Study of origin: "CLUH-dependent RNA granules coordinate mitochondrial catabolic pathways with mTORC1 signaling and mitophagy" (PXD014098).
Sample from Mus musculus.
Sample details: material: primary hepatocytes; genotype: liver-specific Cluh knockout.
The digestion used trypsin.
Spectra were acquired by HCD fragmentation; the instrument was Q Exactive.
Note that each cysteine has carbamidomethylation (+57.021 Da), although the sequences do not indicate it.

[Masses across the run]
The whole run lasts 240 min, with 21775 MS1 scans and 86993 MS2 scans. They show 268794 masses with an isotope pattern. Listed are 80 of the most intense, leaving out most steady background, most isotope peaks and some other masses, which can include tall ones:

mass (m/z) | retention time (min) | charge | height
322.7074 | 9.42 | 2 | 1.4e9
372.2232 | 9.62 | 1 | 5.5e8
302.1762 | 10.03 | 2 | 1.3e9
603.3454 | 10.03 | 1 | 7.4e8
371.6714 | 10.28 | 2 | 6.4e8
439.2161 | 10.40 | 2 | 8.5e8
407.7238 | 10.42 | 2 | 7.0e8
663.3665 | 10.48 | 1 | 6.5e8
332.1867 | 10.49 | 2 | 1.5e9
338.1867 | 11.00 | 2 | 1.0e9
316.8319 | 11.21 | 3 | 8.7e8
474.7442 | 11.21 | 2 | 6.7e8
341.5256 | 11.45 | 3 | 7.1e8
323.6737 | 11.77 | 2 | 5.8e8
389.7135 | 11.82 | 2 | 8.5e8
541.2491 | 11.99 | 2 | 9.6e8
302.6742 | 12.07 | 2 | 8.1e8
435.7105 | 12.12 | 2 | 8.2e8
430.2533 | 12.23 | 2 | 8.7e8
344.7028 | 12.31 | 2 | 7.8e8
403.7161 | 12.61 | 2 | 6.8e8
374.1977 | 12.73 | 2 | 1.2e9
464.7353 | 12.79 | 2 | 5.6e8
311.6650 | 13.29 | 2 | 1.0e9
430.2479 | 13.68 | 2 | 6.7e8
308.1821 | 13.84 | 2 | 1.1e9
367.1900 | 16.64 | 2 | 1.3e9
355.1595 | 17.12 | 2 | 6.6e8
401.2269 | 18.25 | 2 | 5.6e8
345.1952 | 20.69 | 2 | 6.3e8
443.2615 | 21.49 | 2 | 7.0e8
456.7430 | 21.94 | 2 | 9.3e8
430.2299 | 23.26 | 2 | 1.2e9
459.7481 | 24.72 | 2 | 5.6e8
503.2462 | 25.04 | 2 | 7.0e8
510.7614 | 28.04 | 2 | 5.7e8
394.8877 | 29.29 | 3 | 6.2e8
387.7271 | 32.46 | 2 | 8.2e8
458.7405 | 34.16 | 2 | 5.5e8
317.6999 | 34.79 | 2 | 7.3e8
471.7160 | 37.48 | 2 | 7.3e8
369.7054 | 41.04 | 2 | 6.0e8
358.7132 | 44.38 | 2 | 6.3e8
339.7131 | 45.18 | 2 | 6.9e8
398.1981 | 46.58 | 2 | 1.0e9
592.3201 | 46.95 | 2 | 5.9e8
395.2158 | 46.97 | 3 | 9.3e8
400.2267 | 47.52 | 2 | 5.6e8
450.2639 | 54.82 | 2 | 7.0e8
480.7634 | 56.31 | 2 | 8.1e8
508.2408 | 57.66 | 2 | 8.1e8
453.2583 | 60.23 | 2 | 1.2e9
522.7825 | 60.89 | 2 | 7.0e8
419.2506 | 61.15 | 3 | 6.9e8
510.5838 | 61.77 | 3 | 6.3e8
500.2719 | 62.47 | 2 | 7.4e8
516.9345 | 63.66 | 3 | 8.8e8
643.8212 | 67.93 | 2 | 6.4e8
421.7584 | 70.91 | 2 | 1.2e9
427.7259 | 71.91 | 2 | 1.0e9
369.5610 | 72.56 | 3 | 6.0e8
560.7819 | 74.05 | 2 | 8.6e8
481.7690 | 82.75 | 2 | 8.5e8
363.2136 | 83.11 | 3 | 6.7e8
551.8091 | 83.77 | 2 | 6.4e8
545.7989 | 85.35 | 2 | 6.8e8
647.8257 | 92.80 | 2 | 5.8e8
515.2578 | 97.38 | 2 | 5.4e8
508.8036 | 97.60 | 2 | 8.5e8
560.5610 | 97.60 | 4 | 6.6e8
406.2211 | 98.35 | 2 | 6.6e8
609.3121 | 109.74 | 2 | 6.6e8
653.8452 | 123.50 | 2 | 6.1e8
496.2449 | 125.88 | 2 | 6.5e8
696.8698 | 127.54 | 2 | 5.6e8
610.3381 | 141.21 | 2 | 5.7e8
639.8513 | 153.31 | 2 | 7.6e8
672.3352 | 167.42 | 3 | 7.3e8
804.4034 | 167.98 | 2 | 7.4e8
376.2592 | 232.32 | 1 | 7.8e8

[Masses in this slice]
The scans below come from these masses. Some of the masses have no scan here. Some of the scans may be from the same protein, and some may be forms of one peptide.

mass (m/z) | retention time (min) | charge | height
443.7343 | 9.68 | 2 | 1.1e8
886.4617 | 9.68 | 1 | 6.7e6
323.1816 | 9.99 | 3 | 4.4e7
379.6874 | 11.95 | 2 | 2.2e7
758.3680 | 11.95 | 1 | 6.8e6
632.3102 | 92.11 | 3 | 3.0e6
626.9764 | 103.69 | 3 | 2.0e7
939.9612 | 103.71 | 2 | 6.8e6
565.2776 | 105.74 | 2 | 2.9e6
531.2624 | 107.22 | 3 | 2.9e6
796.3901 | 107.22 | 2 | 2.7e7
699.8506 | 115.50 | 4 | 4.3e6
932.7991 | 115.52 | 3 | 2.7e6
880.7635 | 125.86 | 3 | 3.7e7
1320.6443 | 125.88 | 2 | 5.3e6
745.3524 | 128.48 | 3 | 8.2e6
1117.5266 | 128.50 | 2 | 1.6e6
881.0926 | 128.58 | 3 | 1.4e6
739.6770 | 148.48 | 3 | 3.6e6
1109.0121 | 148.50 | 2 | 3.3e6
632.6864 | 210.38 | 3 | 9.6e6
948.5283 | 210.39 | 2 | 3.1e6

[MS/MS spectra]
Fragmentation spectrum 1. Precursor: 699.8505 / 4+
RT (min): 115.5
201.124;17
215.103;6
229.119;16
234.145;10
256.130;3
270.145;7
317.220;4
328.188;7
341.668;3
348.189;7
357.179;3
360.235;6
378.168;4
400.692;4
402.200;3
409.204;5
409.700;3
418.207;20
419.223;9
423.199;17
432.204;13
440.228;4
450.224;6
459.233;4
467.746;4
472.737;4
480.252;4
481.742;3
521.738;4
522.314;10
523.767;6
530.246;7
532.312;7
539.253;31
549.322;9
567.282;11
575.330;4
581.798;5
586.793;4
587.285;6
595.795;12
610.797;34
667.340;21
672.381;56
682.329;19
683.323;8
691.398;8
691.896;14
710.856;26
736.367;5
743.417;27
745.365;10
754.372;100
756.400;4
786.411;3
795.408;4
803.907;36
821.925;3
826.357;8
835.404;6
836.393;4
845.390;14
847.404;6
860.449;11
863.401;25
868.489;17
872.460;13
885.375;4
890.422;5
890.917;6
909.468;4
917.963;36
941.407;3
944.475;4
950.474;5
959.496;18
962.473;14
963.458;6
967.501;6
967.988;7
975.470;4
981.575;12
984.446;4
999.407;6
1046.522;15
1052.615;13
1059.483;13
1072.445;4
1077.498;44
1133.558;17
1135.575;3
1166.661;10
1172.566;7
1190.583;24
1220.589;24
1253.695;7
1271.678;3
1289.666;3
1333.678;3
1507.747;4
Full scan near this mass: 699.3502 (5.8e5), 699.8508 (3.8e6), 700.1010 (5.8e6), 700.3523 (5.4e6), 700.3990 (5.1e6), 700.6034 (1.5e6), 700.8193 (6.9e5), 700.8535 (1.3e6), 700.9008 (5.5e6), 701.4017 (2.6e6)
Best hit: ETARQNYVDLVSSLSSSSEAPSQGKR (very strong, 99%)
From: Enoyl-CoA delta isomerase 2 (Eci2, Q9WUR2)
Fragment matches:
mz,ion
201.12,SL internal
215.10,VD internal
229.12,DL internal
256.13,APS internal
328.19,VDL internal
341.67,b(6)-H2O^2+
360.24,y(3)
378.17,YVD internal
423.20,b(7)-H2O^2+
432.20,b(7)^2+
440.23,b(4)-H2O
472.74,b(8)-H2O^2+
480.25,y(9)^2+
481.74,b(8)^2+
523.77,y(10)^2+
530.25,b(9)-H2O^2+
539.25,b(9)^2+
567.28,y(11)^2+
575.33,y(5)
586.79,b(10)-H2O^2+
587.29,b(10)-NH3^2+
595.80,b(10)^2+
610.80,y(12)^2+
667.34,y(13)^2+
672.38,y(6)
682.33,b(6)-H2O
710.86,y(14)^2+
743.42,y(7)
745.37,y(15)-H2O^2+
754.37,y(15)^2+
803.91,y(16)^2+
835.40,a(7)
845.39,b(7)-H2O
860.45,y(17)^2+
863.40,b(7)
872.46,y(8)
917.96,y(18)^2+
959.50,y(9)
962.47,b(8)
967.50,y(19)^2+
1046.52,y(10)
1059.48,b(9)-H2O
1077.50,b(9)
1133.56,y(11)
1172.57,b(10)-H2O
1190.58,b(10)
1220.59,y(12)
1333.68,y(13)
1507.75,y(15)

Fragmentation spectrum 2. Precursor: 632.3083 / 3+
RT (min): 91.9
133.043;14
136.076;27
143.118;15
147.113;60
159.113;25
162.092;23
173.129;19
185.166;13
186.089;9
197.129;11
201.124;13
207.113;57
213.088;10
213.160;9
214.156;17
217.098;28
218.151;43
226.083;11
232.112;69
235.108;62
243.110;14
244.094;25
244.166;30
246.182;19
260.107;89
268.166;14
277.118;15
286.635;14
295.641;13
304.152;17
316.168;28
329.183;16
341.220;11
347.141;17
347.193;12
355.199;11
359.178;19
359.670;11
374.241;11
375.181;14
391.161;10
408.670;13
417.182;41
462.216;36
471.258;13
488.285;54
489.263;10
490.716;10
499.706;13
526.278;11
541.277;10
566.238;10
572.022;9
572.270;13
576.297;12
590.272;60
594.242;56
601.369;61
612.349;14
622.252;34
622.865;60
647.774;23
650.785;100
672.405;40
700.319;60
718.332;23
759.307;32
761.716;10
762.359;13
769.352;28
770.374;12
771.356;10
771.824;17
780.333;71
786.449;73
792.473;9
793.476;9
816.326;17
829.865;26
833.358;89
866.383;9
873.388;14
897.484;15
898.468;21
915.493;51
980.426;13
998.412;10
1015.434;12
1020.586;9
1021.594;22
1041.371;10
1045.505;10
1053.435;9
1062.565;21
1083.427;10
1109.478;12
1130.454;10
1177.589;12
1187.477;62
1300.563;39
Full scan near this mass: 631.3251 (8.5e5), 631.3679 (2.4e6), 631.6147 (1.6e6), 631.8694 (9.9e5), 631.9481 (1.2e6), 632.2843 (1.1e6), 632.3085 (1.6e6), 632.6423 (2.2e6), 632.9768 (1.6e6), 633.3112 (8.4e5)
Best hit: M[+15.9949]RASQQDFENALNQVK (very strong, 99%)
From: Enoyl-CoA delta isomerase 2 (Eci2, Q9WUR2)
Fragment matches:
mz,ion
147.11,y(1)
246.18,y(2)
286.64,b(5)-H2O^2+
295.64,b(5)^2+
359.67,b(6)^2+
374.24,y(3)
375.18,b(3)
391.16,QDF internal
408.67,b(7)-NH3^2+
417.18,b(7)^2+
462.22,b(4)
471.26,y(4)-NH3
488.29,y(4)
490.72,b(8)^2+
526.28,b(5)-CH4SO
572.27,b(5)-H2O
590.27,b(5)
601.37,y(5)
647.77,b(11)^2+
672.41,y(6)
700.32,b(6)-H2O
718.33,b(6)
786.45,y(7)
816.33,b(7)-NH3
833.36,b(7)
897.48,y(8)-H2O
898.47,y(8)-NH3
915.49,y(8)
980.43,b(8)
1062.57,y(9)
1109.48,b(9)
1177.59,y(10)

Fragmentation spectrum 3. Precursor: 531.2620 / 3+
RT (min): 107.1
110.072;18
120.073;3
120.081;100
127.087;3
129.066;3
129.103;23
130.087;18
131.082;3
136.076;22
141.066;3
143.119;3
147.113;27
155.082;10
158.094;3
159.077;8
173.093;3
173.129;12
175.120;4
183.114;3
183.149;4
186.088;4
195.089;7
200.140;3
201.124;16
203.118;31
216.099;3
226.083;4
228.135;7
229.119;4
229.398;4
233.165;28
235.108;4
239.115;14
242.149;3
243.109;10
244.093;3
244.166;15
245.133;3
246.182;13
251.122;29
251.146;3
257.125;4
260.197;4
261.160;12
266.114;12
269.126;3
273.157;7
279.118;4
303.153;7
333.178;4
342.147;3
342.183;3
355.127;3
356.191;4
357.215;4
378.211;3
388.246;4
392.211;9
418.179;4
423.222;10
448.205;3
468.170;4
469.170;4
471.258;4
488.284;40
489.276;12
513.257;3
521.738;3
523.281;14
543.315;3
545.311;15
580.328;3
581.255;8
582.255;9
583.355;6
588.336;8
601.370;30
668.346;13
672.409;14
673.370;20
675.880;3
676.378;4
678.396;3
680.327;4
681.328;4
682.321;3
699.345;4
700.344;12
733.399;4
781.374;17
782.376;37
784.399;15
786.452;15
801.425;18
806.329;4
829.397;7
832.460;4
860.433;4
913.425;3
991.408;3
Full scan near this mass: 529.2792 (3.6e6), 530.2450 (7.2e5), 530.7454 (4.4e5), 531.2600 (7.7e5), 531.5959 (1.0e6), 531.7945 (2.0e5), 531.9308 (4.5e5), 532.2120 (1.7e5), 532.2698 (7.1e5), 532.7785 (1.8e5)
Relative to scan 2, this peptide measures about 303.14 Da lighter. Shared peaks include that scan's y(1), y(2), y(4), y(5), y(6) and y(7). Moved by the same mass: scan 2's b(4) to 159.08 (b(2) here), b(9) to 806.33 (b(7) here).
Best hit: ASQQDFENALNQVK (very strong, 99%)
From: Enoyl-CoA delta isomerase 2 (Eci2, Q9WUR2)
Fragment matches:
mz,ion
120.08,imm. F
129.10,y(1)-H2O
130.09,y(1)-NH3
131.08,a(2)
141.07,b(2)-H2O
147.11,y(1)
159.08,b(2)
246.18,y(2)
269.13,b(3)-H2O
357.22,y(3)-NH3
471.26,y(4)-NH3
488.28,y(4)
601.37,y(5)
672.41,y(6)
786.45,y(7)
806.33,b(7)
991.41,b(9)

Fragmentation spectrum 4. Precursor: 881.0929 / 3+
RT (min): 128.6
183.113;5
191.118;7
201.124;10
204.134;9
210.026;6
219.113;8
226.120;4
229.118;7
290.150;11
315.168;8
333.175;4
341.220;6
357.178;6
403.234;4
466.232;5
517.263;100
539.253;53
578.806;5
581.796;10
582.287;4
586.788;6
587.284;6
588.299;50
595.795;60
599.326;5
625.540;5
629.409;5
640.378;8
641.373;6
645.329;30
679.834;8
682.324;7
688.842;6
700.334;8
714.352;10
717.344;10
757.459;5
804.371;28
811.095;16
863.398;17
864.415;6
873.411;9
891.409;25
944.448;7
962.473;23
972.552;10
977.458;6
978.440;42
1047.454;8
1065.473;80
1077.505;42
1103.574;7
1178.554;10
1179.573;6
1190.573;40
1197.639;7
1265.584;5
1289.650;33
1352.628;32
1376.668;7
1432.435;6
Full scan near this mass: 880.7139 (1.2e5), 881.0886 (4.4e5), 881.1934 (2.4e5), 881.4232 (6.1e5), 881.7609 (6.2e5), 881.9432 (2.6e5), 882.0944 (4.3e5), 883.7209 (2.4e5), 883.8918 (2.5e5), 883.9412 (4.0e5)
Against scan 1, this peptide measures about 155.12 Da lighter. Recurring here: that scan's b(7), b(8), b(9), b(9)^2+, b(10) and b(10)^2+. Moved by the same mass: that scan's y(6) to 517.26 (y(5) here), y(7) to 588.30 (y(6) here), y(8) to 717.34 (y(7) here), y(9) to 804.37 (y(8) here), y(10) to 891.41 (y(9) here).
Best hit: ETARQNYVDLVSSLSSSSEAPSQ[+0.9840]GK (very strong, 98%)
From: Enoyl-CoA delta isomerase 2 (Eci2, Q9WUR2)
Fragment matches:
mz,ion
183.11,SL-H2O internal
201.12,SL internal
204.13,y(2)
229.12,DL internal
315.17,y(3)-H2O
333.18,y(3)
517.26,y(5)
539.25,b(9)^2+
586.79,b(10)-H2O^2+
587.28,b(10)-NH3^2+
588.30,y(6)
595.80,b(10)^2+
645.33,b(11)^2+
679.83,b(12)-H2O^2+
682.32,b(6)-H2O
688.84,b(12)^2+
700.33,b(6)
717.34,y(7)
804.37,y(8)
863.40,b(7)
891.41,y(9)
944.45,b(8)-H2O
962.47,b(8)
978.44,y(10)
1047.45,y(11)-H2O
1065.47,y(11)
1077.51,b(9)
1178.55,y(12)
1190.57,b(10)
1265.58,y(13)
1289.65,b(11)
1352.63,y(14)
1376.67,b(12)

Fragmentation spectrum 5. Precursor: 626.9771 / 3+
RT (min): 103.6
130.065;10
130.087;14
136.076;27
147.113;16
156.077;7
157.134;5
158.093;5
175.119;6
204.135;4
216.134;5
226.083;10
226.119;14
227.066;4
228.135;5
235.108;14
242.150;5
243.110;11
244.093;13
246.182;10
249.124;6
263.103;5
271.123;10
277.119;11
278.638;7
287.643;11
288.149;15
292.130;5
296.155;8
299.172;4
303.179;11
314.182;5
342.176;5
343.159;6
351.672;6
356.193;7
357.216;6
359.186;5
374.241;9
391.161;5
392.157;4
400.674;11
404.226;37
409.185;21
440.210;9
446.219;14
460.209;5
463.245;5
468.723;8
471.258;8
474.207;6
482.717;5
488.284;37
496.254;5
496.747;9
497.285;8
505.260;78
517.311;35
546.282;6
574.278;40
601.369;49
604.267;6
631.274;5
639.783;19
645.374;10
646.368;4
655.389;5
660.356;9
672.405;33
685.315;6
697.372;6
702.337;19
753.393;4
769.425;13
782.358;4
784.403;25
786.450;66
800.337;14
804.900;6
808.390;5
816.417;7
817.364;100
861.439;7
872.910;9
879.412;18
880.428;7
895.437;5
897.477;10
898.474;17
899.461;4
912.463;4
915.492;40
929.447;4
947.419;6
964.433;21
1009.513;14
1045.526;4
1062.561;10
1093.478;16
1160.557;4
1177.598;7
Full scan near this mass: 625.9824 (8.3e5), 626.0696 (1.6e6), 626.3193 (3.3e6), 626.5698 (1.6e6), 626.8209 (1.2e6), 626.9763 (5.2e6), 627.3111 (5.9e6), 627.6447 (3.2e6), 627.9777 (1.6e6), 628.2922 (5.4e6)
Relative to scan 2, the neutral mass is about 15.99 Da lighter. Recurring here: that scan's y(3), y(4), y(5), y(6), y(7), y(8), y(9) and y(10). Moved by the same mass, divided by the ion's charge: that scan's b(3) to 359.19, b(4) to 446.22, b(5) to 574.28, b(5)^2+ to 287.64, b(6) to 702.34.
Best hit: MRASQQDFENALNQVK (very strong, 99%)
From: Enoyl-CoA delta isomerase 2 (Eci2, Q9WUR2)
Fragment matches:
mz,ion
130.09,y(1)-NH3
147.11,y(1)
228.14,LN internal
235.11,DF-CO internal
243.11,NQ internal
244.09,QD internal
246.18,y(2)
249.12,FE-CO internal
263.10,DF internal
271.12,b(2)-NH3
277.12,FE internal
278.64,b(5)-H2O^2+
287.64,b(5)^2+
288.15,b(2)
299.17,NAL internal
342.18,NQV internal
343.16,b(6)-NH3^2+
351.67,b(6)^2+
356.19,LNQ internal
357.22,y(3)-NH3
359.19,b(3)
374.24,y(3)
391.16,QDF internal
400.67,b(7)-NH3^2+
409.19,b(7)^2+
446.22,b(4)
471.26,y(4)-NH3
474.21,b(8)-NH3^2+
482.72,b(8)^2+
488.28,y(4)
546.28,a(5)
574.28,b(5)
601.37,y(5)
604.27,b(10)^2+
631.27,b(11)-NH3^2+
639.78,b(11)^2+
672.41,y(6)
685.32,b(6)-NH3
702.34,b(6)
769.43,y(7)-NH3
786.45,y(7)
800.34,b(7)-NH3
817.36,b(7)
897.48,y(8)-H2O
898.47,y(8)-NH3
915.49,y(8)
964.43,b(8)
1045.53,y(9)-NH3
1062.56,y(9)
1093.48,b(9)
1160.56,y(10)-NH3
1177.60,y(10)

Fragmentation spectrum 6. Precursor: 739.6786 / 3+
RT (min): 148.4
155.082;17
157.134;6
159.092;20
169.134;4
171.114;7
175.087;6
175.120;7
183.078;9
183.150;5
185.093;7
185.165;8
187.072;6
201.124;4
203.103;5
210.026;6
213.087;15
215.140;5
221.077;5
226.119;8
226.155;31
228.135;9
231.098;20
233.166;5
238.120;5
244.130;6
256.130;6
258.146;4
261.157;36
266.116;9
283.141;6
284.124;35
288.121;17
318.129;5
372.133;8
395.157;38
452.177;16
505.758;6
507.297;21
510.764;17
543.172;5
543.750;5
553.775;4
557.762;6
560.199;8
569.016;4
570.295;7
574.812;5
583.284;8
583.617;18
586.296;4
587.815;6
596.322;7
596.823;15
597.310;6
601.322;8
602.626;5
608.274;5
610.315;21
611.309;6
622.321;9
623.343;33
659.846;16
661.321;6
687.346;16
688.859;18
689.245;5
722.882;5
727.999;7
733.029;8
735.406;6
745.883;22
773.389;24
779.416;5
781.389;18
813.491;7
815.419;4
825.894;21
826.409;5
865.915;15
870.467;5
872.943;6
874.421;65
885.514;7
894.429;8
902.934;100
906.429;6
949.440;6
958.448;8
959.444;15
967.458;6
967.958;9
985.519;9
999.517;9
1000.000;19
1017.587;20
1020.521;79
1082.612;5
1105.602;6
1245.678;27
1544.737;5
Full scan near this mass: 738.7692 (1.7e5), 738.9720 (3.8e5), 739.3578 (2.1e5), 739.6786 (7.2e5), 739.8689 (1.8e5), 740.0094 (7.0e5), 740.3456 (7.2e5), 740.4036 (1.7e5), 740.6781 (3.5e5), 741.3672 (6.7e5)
Best hit: [-17.0265]-QATEGPCNMPKPGMLDFVNK (very strong, 99%)
From: Enoyl-CoA delta isomerase 2 (Eci2, Q9WUR2)
Fragment matches:
mz,ion
155.08,a(2)
183.08,b(2)
187.07,EG internal
203.10,TE-CO internal
213.09,TE-H2O internal
226.16,PK internal
231.10,TE internal
244.13,y(2)-NH3
256.13,a(3)
261.16,y(2)
266.12,b(3)-H2O
284.12,b(3)
288.12,TEG internal
372.13,PCN internal
395.16,b(4)-H2O
452.18,b(5)-H2O
507.30,y(4)
510.76,y(9)^2+
574.81,y(10)^2+
622.32,y(5)
623.34,y(11)^2+
688.86,y(12)^2+
735.41,y(6)
745.88,y(13)^2+
825.89,y(14)^2+
865.92,y(15)-NH3^2+
874.42,y(15)^2+
894.43,y(16)-NH3^2+
902.93,y(16)^2+
958.45,y(17)-H2O^2+
967.46,y(17)^2+
967.96,y(17)^2+ isotope
1020.52,y(9)
1245.68,y(11)

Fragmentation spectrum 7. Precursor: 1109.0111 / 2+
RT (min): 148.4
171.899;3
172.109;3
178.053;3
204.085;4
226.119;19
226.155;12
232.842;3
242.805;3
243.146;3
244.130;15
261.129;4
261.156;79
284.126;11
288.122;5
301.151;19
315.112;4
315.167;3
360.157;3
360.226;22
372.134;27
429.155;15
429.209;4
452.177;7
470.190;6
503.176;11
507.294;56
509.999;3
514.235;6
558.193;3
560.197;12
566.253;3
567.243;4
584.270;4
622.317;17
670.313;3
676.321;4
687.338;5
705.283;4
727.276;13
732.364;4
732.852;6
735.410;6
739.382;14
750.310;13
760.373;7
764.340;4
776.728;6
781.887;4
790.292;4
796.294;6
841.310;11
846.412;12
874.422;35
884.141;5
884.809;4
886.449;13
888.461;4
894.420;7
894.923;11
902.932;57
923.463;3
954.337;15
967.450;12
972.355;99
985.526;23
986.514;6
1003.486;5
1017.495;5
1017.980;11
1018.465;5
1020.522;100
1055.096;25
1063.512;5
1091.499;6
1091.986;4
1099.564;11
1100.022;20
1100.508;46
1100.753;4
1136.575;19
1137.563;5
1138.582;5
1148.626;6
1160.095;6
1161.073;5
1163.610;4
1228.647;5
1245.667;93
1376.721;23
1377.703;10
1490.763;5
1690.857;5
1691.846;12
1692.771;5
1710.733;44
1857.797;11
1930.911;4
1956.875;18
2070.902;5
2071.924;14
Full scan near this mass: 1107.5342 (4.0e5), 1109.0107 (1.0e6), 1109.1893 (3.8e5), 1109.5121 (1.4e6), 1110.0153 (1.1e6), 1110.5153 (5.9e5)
The same neutral mass as scan 6, in a different charge state and at about the same time. Shared peaks include scan 6's y(4), y(5), y(6), y(9), y(11), y(15)^2+, y(16)^2+ and y(17)^2+.
Best hit: [-17.0265]-QATEGPCNMPKPGMLDFVNK (very strong, 99%)
From: Enoyl-CoA delta isomerase 2 (Eci2, Q9WUR2)
Fragment matches:
mz,ion
226.16,PK internal
243.15,y(2)-H2O
244.13,y(2)-NH3
261.16,y(2)
284.13,b(3)
288.12,TEG internal
315.11,GPC internal
360.16,MLD internal
360.23,y(3)
372.13,PCN internal
429.16,GPCN internal
452.18,b(5)-H2O
470.19,b(5)
503.18,PCNM internal
507.29,y(4)
514.24,PGMLD internal
567.24,b(6)
622.32,y(5)
727.28,b(7)
735.41,y(6)
841.31,b(8)
874.42,y(15)^2+
894.42,y(16)-NH3^2+
894.92,y(16)-NH3^2+ isotope
902.93,y(16)^2+
923.46,y(8)
954.34,b(9)-H2O
967.45,y(17)^2+
972.36,b(9)
1003.49,y(9)-NH3
1017.98,y(18)^2+
1020.52,y(9)
1100.02,prec-H2O^2+
1100.51,prec-NH3^2+
1148.63,y(10)
1228.65,y(11)-NH3
1245.67,y(11)
1376.72,y(12)
1490.76,y(13)
1710.73,b(16)
1857.80,b(17)
1956.88,b(18)
2070.90,b(19)

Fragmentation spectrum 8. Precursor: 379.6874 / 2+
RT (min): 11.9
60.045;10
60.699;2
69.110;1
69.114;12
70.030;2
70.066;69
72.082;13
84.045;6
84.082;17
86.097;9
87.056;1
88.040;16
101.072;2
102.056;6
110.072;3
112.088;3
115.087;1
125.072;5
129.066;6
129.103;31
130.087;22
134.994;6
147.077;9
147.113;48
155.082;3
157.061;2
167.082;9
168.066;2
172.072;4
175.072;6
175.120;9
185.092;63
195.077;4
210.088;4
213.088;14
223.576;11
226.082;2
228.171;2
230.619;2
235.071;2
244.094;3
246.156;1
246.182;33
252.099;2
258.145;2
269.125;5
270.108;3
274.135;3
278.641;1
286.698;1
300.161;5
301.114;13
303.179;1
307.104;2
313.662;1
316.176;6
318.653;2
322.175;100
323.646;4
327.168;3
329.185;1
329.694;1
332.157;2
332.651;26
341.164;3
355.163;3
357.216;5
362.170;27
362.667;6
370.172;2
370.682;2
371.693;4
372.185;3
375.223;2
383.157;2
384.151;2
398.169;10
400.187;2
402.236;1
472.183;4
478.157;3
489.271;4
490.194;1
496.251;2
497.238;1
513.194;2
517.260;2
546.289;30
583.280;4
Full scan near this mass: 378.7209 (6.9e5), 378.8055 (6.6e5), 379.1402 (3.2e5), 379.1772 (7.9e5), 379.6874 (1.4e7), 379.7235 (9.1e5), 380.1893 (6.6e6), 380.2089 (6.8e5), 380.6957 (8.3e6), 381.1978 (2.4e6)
Best hit: DPGNEVK (very strong, 99%)
From: Enoyl-CoA delta isomerase 2 (Eci2, Q9WUR2)
Fragment matches:
mz,ion
70.07,imm. P
72.08,imm. V
84.05,imm. E-H2O
84.08,imm. K-NH3
87.06,imm. N
88.04,a(1)
102.06,imm. E
129.10,y(1)-H2O
130.09,y(1)-NH3
147.11,y(1)
155.08,PG internal
172.07,GN internal
185.09,a(2)
195.08,b(2)-H2O
213.09,b(2)
226.08,NE-H2O internal
228.17,y(2)-H2O
244.09,NE internal
246.18,y(2)
252.10,b(3)-H2O
269.13,PGN internal
270.11,b(3)
301.11,GNE internal
313.66,y(6)-NH3^2+
322.18,y(6)^2+
357.22,y(3)-H2O
370.68,prec-H2O^2+
375.22,y(3)
384.15,b(4)
398.17,PGNE internal
489.27,y(4)
497.24,PGNEV internal
513.19,b(5)
546.29,y(5)

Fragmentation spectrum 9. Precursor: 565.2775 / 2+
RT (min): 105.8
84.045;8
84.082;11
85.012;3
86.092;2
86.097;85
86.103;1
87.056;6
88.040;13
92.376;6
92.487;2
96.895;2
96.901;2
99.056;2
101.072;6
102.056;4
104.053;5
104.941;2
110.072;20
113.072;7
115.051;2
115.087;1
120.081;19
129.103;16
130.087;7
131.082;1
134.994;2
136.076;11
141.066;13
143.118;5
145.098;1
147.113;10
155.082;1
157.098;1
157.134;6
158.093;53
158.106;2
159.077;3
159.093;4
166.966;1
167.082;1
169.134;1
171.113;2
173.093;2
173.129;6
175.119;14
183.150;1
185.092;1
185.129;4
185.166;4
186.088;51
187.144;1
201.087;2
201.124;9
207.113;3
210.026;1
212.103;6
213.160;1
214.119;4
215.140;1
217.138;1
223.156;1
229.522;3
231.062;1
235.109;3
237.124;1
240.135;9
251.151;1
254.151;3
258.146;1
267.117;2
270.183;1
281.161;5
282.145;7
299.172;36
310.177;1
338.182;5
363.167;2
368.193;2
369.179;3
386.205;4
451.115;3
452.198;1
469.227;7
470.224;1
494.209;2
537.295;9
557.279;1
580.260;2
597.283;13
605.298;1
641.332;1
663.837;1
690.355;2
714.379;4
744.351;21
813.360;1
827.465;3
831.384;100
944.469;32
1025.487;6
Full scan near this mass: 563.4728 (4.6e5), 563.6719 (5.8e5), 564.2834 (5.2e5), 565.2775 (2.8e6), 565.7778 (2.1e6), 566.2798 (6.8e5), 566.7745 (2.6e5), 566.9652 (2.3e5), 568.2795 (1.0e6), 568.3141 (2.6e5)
Best hit: NAISFQMYR (very strong, 99%)
From: Enoyl-CoA delta isomerase 2 (Eci2, Q9WUR2)
Fragment matches:
mz,ion
84.05,imm. Q-NH3
86.10,imm. L/I
87.06,a(1)
101.07,imm. Q
104.05,imm. M
120.08,imm. F
136.08,imm. Y
157.13,AI-CO internal
158.09,a(2)
173.13,IS-CO internal
175.12,y(1)
185.13,AI internal
186.09,b(2)
201.12,IS internal
207.11,SF-CO internal
235.11,SF internal
281.16,b(3)-H2O
282.15,b(3)-NH3
299.17,b(3)
338.18,y(2)
363.17,SFQ internal
368.19,b(4)-H2O
369.18,b(4)-NH3
386.21,b(4)
452.20,y(3)-NH3
469.23,y(3)
494.21,SFQM internal
580.26,y(4)-NH3
597.28,y(4)
744.35,y(5)
831.38,y(6)
944.47,y(7)

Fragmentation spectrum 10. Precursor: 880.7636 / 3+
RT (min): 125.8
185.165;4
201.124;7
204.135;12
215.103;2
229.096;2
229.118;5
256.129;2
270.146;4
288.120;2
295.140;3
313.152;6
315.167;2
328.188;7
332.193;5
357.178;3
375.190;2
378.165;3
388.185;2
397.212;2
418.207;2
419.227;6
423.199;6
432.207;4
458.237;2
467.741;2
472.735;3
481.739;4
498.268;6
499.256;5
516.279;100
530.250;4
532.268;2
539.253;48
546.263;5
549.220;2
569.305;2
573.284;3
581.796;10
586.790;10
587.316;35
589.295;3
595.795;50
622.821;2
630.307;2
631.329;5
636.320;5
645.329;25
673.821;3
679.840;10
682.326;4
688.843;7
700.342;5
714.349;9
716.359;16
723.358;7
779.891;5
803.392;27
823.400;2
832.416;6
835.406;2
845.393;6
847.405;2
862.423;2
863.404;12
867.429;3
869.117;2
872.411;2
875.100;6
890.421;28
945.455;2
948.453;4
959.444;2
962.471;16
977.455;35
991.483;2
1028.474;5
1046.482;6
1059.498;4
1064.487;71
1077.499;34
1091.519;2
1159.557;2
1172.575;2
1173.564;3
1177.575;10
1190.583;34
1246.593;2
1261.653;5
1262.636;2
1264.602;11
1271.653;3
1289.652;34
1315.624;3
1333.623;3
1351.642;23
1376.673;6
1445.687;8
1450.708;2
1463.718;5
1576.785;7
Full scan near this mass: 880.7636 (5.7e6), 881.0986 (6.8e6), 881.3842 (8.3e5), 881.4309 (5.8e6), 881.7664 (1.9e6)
Relative to scan 4, the neutral mass is about 0.99 Da lighter. The peaks in common include scan 4's b(9)^2+, b(10), b(10)^2+, b(11), b(11)^2+, b(12), b(12)^2+ and y(2). Shifted by that mass: that scan's y(3) to 332.19, y(5) to 516.28, y(6) to 587.32, y(7) to 716.36, y(8) to 803.39.
Best hit: ETARQNYVDLVSSLSSSSEAPSQGK (very strong, 99%)
From: Enoyl-CoA delta isomerase 2 (Eci2, Q9WUR2)
Fragment matches:
mz,ion
201.12,SL internal
204.14,y(2)
215.10,VD internal
229.12,DL internal
256.13,APS internal
288.12,SEA internal
295.14,PSQ-H2O internal
313.15,PSQ internal
315.17,y(3)-NH3
328.19,VDL internal
332.19,y(3)
375.19,SSLS internal
378.17,YVD internal
419.23,y(4)
423.20,b(7)-H2O^2+
432.21,b(7)^2+
458.24,b(4)
472.74,b(8)-H2O^2+
481.74,b(8)^2+
498.27,y(5)-H2O
499.26,y(5)-NH3
516.28,y(5)
530.25,b(9)-H2O^2+
539.25,b(9)^2+
569.31,y(6)-H2O
586.79,b(10)-H2O^2+
587.32,y(6)
589.30,y(12)^2+
595.80,b(10)^2+
636.32,b(11)-H2O^2+
645.33,b(11)^2+
679.84,b(12)-H2O^2+
682.33,b(6)-H2O
688.84,b(12)^2+
700.34,b(6)
716.36,y(7)
723.36,b(13)-H2O^2+
779.89,b(14)-H2O^2+
803.39,y(8)
832.42,b(15)^2+
835.41,a(7)
845.39,b(7)-H2O
863.40,b(7)
867.43,b(16)-NH3^2+
872.41,y(9)-H2O
890.42,y(9)
959.44,y(10)-H2O
962.47,b(8)
977.46,y(10)
1046.48,y(11)-H2O
1064.49,y(11)
1077.50,b(9)
1159.56,y(12)-H2O
1172.58,b(10)-H2O
1173.56,b(10)-NH3
1177.58,y(12)
1190.58,b(10)
1246.59,y(13)-H2O
1261.65,a(11)
1264.60,y(13)
1289.65,b(11)
1333.62,y(14)-H2O
1351.64,y(14)
1376.67,b(12)
1450.71,y(15)
1463.72,b(13)

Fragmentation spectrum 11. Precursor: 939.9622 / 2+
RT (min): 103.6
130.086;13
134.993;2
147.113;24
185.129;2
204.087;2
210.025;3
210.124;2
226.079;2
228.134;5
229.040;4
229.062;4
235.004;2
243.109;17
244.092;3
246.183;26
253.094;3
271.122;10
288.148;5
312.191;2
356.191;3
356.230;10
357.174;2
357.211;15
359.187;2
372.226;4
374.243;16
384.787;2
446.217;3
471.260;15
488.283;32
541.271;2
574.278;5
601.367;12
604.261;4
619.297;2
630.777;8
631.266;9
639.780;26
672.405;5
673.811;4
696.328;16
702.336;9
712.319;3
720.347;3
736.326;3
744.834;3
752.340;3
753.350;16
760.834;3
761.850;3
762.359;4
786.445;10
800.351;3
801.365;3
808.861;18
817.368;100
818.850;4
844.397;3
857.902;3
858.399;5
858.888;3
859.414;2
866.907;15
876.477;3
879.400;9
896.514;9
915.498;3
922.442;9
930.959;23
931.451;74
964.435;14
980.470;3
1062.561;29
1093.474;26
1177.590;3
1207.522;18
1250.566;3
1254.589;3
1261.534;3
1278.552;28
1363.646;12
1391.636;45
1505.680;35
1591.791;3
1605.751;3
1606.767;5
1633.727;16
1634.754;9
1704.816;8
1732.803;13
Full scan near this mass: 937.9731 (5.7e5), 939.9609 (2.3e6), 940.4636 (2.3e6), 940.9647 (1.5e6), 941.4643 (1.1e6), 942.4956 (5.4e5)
Same neutral mass as scan 5, in a different charge state and at about the same time. Shared peaks include scan 5's y(3), y(4), y(5), y(6), y(7), y(8), y(9) and y(10).
Best hit: MRASQQDFENALNQVK (very strong, 99%)
From: Enoyl-CoA delta isomerase 2 (Eci2, Q9WUR2)
Fragment matches:
mz,ion
130.09,y(1)-NH3
147.11,y(1)
185.13,AL internal
228.13,LN internal
243.11,NQ internal
244.09,QD internal
246.18,y(2)
271.12,b(2)-NH3
288.15,b(2)
356.19,LNQ internal
356.23,y(3)-H2O
357.21,y(3)-NH3
359.19,b(3)
374.24,y(3)
446.22,b(4)
471.26,y(4)-NH3
488.28,y(4)
574.28,b(5)
601.37,y(5)
604.26,b(10)^2+
630.78,b(11)-H2O^2+
631.27,b(11)-NH3^2+
639.78,b(11)^2+
672.41,y(6)
696.33,b(12)^2+
702.34,b(6)
744.83,b(13)-NH3^2+
753.35,b(13)^2+
786.45,y(7)
800.35,b(7)-NH3
808.86,b(14)-NH3^2+
817.37,b(7)
857.90,b(15)-H2O^2+
858.40,b(15)-NH3^2+
866.91,b(15)^2+
915.50,y(8)
930.96,prec-H2O^2+
931.45,prec-NH3^2+
964.44,b(8)
1062.56,y(9)
1093.47,b(9)
1177.59,y(10)
1207.52,b(10)
1250.57,a(11)
1261.53,b(11)-NH3
1278.55,b(11)
1363.65,a(12)
1391.64,b(12)
1505.68,b(13)
1591.79,y(14)
1605.75,a(14)
1606.77,a(14) isotope
1633.73,b(14)
1704.82,a(15)
1732.80,b(15)

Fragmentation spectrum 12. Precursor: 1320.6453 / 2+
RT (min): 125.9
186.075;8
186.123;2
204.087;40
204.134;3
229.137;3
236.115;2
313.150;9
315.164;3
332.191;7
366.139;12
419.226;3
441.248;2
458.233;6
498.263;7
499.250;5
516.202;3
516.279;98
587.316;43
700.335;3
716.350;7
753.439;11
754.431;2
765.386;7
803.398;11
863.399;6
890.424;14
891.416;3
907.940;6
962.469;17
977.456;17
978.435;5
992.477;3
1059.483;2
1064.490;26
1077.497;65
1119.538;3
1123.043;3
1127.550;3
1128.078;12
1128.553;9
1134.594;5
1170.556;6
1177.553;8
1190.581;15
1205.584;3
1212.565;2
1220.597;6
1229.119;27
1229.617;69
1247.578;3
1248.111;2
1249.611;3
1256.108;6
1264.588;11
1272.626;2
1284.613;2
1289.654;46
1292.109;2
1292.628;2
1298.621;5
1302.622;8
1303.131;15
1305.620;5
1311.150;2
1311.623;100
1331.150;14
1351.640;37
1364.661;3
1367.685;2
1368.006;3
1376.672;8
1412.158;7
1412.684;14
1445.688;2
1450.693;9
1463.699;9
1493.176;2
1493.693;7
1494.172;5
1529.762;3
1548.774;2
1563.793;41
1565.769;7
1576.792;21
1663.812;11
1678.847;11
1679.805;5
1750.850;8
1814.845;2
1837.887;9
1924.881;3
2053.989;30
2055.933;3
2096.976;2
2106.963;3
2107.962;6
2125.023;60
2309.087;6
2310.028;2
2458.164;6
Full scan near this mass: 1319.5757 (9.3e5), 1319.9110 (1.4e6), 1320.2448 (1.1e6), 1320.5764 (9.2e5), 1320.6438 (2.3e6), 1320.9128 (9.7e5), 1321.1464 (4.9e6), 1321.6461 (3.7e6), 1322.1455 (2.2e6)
Same neutral mass as scan 10, at another charge and at about the same time. Shared peaks include scan 10's y(8), y(9), y(10), y(11), y(12), y(13), y(14) and y(15).
Best hit: ETARQNYVDLVSSLSSSSEAPSQGK (very strong, 99%)
From: Enoyl-CoA delta isomerase 2 (Eci2, Q9WUR2)
Fragment matches:
mz,ion
186.12,y(2)-H2O
204.13,y(2)
313.15,PSQ internal
315.16,y(3)-NH3
332.19,y(3)
419.23,y(4)
458.23,b(4)
498.26,y(5)-H2O
499.25,y(5)-NH3
516.28,y(5)
587.32,y(6)
700.34,b(6)
716.35,y(7)
803.40,y(8)
863.40,b(7)
890.42,y(9)
962.47,b(8)
977.46,y(10)
1059.48,b(9)-H2O
1064.49,y(11)
1077.50,b(9)
1177.55,y(12)
1190.58,b(10)
1205.58,y(23)^2+
1247.58,b(24)^2+
1256.11,y(24)^2+
1264.59,y(13)
1272.63,b(11)-NH3
1289.65,b(11)
1311.62,prec-H2O^2+
1351.64,y(14)
1376.67,b(12)
1445.69,b(13)-H2O
1450.69,y(15)
1463.70,b(13)
1563.79,y(16)
1576.79,b(14)
1663.81,b(15)
1678.85,y(17)
1750.85,b(16)
1837.89,b(17)
2053.99,b(19)
2106.96,b(20)-H2O
2107.96,b(20)-NH3
2125.02,b(20)
2309.09,b(22)

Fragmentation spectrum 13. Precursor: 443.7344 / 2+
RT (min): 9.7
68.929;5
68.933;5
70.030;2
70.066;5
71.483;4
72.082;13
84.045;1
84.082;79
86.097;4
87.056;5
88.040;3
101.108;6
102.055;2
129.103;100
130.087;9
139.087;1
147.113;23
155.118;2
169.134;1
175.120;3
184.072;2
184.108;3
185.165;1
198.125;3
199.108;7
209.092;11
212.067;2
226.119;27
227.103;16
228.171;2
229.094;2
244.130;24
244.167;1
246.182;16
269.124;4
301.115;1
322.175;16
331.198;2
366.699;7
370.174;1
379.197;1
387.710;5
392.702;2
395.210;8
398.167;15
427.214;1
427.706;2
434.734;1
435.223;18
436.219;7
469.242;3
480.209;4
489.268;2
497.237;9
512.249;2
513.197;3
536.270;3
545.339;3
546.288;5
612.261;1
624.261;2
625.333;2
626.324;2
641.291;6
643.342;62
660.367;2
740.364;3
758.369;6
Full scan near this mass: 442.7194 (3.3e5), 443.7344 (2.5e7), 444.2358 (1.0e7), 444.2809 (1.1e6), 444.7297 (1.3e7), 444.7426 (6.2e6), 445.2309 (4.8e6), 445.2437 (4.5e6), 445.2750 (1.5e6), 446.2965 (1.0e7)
Compared with scan 8, this peptide measures about 128.09 Da heavier. Shared peaks include scan 8's y(1), y(2), y(4), y(5) and y(6)^2+. Moved by the same mass: scan 8's b(4) to 512.25 (b(5) here), b(5) to 641.29 (b(6) here).
Best hit: KDPGNEVK (very strong, 99%)
From: Enoyl-CoA delta isomerase 2 (Eci2, Q9WUR2)
Fragment matches:
mz,ion
70.07,imm. P
72.08,imm. V
84.05,imm. E-H2O
84.08,imm. K-NH3
87.06,imm. N
88.04,imm. D
101.11,a(1)
102.06,imm. E
129.10,y(1)-H2O
130.09,y(1)-NH3
147.11,y(1)
226.12,b(2)-H2O
227.10,b(2)-NH3
228.17,y(2)-H2O
244.13,b(2)
246.18,y(2)
269.12,PGN internal
301.12,GNE internal
322.18,y(6)^2+
398.17,PGNE internal
434.73,prec-H2O^2+
435.22,prec-NH3^2+
489.27,y(4)
497.24,PGNEV internal
512.25,b(5)
546.29,y(5)
624.26,b(6)-NH3
625.33,y(6)-H2O
641.29,b(6)
643.34,y(6)
740.36,b(7)
758.37,y(7)

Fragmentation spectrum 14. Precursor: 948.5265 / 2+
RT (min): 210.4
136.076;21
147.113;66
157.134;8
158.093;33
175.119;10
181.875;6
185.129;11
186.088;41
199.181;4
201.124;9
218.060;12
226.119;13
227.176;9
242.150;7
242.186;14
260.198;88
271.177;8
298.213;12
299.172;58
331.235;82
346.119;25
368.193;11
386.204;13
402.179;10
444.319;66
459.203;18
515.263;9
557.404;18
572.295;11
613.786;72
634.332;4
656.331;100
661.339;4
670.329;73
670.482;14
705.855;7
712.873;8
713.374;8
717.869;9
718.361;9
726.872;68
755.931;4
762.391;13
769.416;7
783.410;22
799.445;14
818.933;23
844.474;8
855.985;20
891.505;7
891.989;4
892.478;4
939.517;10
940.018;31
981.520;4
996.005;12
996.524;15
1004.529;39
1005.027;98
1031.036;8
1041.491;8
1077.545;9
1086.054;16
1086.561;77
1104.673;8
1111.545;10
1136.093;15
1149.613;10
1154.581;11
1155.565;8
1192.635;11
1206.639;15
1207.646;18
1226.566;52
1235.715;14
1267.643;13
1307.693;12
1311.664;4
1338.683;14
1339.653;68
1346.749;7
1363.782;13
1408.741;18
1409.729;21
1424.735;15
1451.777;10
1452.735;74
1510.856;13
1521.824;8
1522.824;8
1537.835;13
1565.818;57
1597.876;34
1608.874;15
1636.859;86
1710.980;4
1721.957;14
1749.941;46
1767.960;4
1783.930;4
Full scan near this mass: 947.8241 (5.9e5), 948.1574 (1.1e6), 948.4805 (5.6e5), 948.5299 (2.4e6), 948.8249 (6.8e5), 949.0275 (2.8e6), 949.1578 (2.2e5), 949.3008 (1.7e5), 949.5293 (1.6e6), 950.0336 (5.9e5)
Compared with scan 9, this peptide measures about 766.50 Da heavier. The peaks in common include that scan's b(2), b(3) and b(4). Moved by the same mass: that scan's y(2) to 1104.67 (y(9) here), y(3) to 1235.72 (y(10) here), y(4) to 1363.78 (y(11) here), y(5) to 1510.86 (y(12) here), y(6) to 1597.88 (y(13) here).
Best hit: NAISFQMYRDIILALK (very strong, 99%)
From: Enoyl-CoA delta isomerase 2 (Eci2, Q9WUR2)
Fragment matches:
mz,ion
136.08,imm. Y
147.11,y(1)
157.13,AI-CO internal
158.09,a(2)
185.13,AI internal
186.09,b(2)
199.18,II-CO internal
201.12,IS internal
227.18,II internal
242.19,y(2)-H2O
260.20,y(2)
271.18,a(3)
298.21,ILA internal
299.17,b(3)
331.24,y(3)
368.19,b(4)-H2O
386.20,b(4)
444.32,y(4)
515.26,b(5)-H2O
557.40,y(5)
613.79,b(10)^2+
661.34,b(6)
670.33,b(11)^2+
670.48,y(6)
717.87,b(12)-H2O^2+
718.36,b(12)-NH3^2+
726.87,b(12)^2+
755.93,y(12)^2+
783.41,b(13)^2+
799.45,y(13)^2+
818.93,b(14)^2+
855.99,y(14)^2+
891.51,y(15)^2+
939.52,prec-H2O^2+
940.02,prec-NH3^2+
1104.67,y(9)
1111.55,b(9)
1226.57,b(10)
1235.72,y(10)
1311.66,a(11)
1339.65,b(11)
1346.75,y(11)-NH3
1363.78,y(11)
1424.74,a(12)
1452.74,b(12)
1510.86,y(12)
1565.82,b(13)
1597.88,y(13)
1636.86,b(14)
1710.98,y(14)
1721.96,a(15)
1749.94,b(15)
Probably mixed in: GCQLLVYPGAFNLTTGPAHWELLQR (3+), giving y(1) 175.12, b(2) 218.06, b(3) 346.12, b(4) 459.20, y(6) 844.47, y(9) 1149.61, y(10) 1206.64, y(11) 1307.69, y(12) 1408.74, y(13) 1521.82

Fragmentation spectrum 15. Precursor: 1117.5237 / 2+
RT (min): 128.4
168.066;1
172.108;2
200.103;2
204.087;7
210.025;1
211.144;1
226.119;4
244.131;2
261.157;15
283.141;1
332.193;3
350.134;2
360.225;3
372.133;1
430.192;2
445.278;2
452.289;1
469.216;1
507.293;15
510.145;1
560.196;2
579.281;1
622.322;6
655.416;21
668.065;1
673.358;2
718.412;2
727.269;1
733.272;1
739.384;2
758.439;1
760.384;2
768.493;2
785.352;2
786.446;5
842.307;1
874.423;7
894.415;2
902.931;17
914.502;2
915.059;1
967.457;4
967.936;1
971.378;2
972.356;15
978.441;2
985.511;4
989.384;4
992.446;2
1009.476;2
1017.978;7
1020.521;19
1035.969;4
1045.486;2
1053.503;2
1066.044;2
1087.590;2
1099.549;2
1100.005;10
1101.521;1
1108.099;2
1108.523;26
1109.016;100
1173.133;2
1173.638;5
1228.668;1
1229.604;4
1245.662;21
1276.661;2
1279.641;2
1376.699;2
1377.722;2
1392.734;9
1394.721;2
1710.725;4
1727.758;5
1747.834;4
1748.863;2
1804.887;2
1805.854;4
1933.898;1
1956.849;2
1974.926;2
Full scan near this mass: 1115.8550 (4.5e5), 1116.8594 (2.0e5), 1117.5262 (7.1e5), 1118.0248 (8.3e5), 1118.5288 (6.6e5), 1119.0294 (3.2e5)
Compared with scan 6, the neutral mass is about 17.02 Da heavier. Recurring here: that scan's y(2), y(4), y(5), y(9), y(11), y(15)^2+, y(16)^2+ and y(17)^2+. Shifted by that mass: scan 6's b(2) to 200.10.
Best hit: QATEGPCNMPKPGMLDFVNK (very strong, 99%)
From: Enoyl-CoA delta isomerase 2 (Eci2, Q9WUR2)
Fragment matches:
mz,ion
172.11,a(2)
200.10,b(2)
244.13,y(2)-NH3
261.16,y(2)
283.14,b(3)-H2O
360.23,y(3)
372.13,PCN internal
430.19,b(4)
507.29,y(4)
622.32,y(5)
727.27,b(7)-NH3
874.42,y(15)^2+
894.42,y(16)-NH3^2+
902.93,y(16)^2+
967.46,y(17)^2+
971.38,b(9)-H2O
972.36,b(9)-NH3
978.44,b(18)-H2O^2+
989.38,b(9)
1017.98,y(18)^2+
1020.52,y(9)
1053.50,y(19)^2+
1108.52,prec-H2O^2+
1109.02,prec-NH3^2+
1245.66,y(11)
1376.70,y(12)
1710.73,b(16)-NH3
1727.76,b(16)
1747.83,y(15)
1933.90,y(17)

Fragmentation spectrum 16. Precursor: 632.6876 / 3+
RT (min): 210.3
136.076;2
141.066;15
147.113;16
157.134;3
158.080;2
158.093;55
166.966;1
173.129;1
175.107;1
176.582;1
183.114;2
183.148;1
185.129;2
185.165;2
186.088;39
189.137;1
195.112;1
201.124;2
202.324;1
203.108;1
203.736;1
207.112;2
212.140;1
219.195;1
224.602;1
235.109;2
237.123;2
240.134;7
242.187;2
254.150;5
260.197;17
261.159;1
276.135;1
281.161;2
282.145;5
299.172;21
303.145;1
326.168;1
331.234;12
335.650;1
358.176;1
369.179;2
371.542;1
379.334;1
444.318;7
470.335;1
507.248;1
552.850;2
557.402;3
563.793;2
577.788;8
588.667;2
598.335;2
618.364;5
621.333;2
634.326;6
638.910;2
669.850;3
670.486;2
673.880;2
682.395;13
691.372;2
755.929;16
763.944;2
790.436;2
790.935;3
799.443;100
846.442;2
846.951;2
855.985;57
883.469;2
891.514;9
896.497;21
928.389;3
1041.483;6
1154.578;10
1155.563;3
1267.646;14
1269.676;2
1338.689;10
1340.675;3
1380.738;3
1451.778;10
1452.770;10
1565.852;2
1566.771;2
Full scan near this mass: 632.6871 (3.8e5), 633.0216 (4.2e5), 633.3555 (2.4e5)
The same neutral mass as scan 14, in a different charge state and at about the same time. The peaks in common include that scan's y(3), y(4), y(5), y(6), y(12)^2+, y(13)^2+, y(14)^2+ and y(15)^2+.
Best hit: NAISFQMYRDIILALK (very strong, 99%)
From: Enoyl-CoA delta isomerase 2 (Eci2, Q9WUR2)
Fragment matches:
mz,ion
136.08,imm. Y
147.11,y(1)
157.13,AI-CO internal
158.09,a(2)
173.13,IS-CO internal
183.11,IS-H2O internal
185.13,AI internal
186.09,b(2)
201.12,IS internal
207.11,SF-CO internal
235.11,SF internal
242.19,y(2)-H2O
260.20,y(2)
276.14,FQ internal
281.16,b(3)-H2O
282.15,b(3)-NH3
299.17,b(3)
331.23,y(3)
369.18,b(4)-NH3
444.32,y(4)
552.85,y(9)^2+
557.40,y(5)
618.36,y(10)^2+
670.49,y(6)
673.88,y(11)-NH3^2+
682.40,y(11)^2+
755.93,y(12)^2+
790.44,y(13)-H2O^2+
790.94,y(13)-NH3^2+
799.44,y(13)^2+
855.99,y(14)^2+
891.51,y(15)^2+

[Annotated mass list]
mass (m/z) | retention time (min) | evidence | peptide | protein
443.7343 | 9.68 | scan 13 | KDPGNEVK | Eci2
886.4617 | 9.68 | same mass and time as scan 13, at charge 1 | KDPGNEVK | Eci2
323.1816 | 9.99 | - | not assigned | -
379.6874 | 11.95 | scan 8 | DPGNEVK | Eci2
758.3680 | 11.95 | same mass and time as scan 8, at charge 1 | DPGNEVK | Eci2
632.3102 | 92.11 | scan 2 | M[+15.9949]RASQQDFENALNQVK | Eci2
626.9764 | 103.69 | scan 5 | MRASQQDFENALNQVK | Eci2
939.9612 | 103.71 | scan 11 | MRASQQDFENALNQVK | Eci2
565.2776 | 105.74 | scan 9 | NAISFQMYR | Eci2
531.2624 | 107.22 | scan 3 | ASQQDFENALNQVK | Eci2
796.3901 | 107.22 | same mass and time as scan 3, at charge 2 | ASQQDFENALNQVK | Eci2
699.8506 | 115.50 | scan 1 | ETARQNYVDLVSSLSSSSEAPSQGKR | Eci2
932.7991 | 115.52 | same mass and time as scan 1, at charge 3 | ETARQNYVDLVSSLSSSSEAPSQGKR | Eci2
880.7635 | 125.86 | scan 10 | ETARQNYVDLVSSLSSSSEAPSQGK | Eci2
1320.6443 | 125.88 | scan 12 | ETARQNYVDLVSSLSSSSEAPSQGK | Eci2
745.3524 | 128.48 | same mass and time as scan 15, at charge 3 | QATEGPCNMPKPGMLDFVNK | Eci2
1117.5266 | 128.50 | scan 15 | QATEGPCNMPKPGMLDFVNK | Eci2
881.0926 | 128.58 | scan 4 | ETARQNYVDLVSSLSSSSEAPSQ[+0.9840]GK | Eci2
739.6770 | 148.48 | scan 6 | [-17.0265]-QATEGPCNMPKPGMLDFVNK | Eci2
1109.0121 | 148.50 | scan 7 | [-17.0265]-QATEGPCNMPKPGMLDFVNK | Eci2
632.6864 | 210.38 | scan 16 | NAISFQMYRDIILALK | Eci2
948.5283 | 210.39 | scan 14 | NAISFQMYRDIILALK | Eci2

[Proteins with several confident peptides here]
- Scans 1, 2, 3, 4, 5, 6, 7, 8, 9, 10, 11, 12, 13, 14, 15 and 16: 9 peptides of Enoyl-CoA delta isomerase 2 (Eci2, Q9WUR2). These scans cover residues 34-49, 53-60, 69-88, 103-128 and 160-175 of its 391 residues.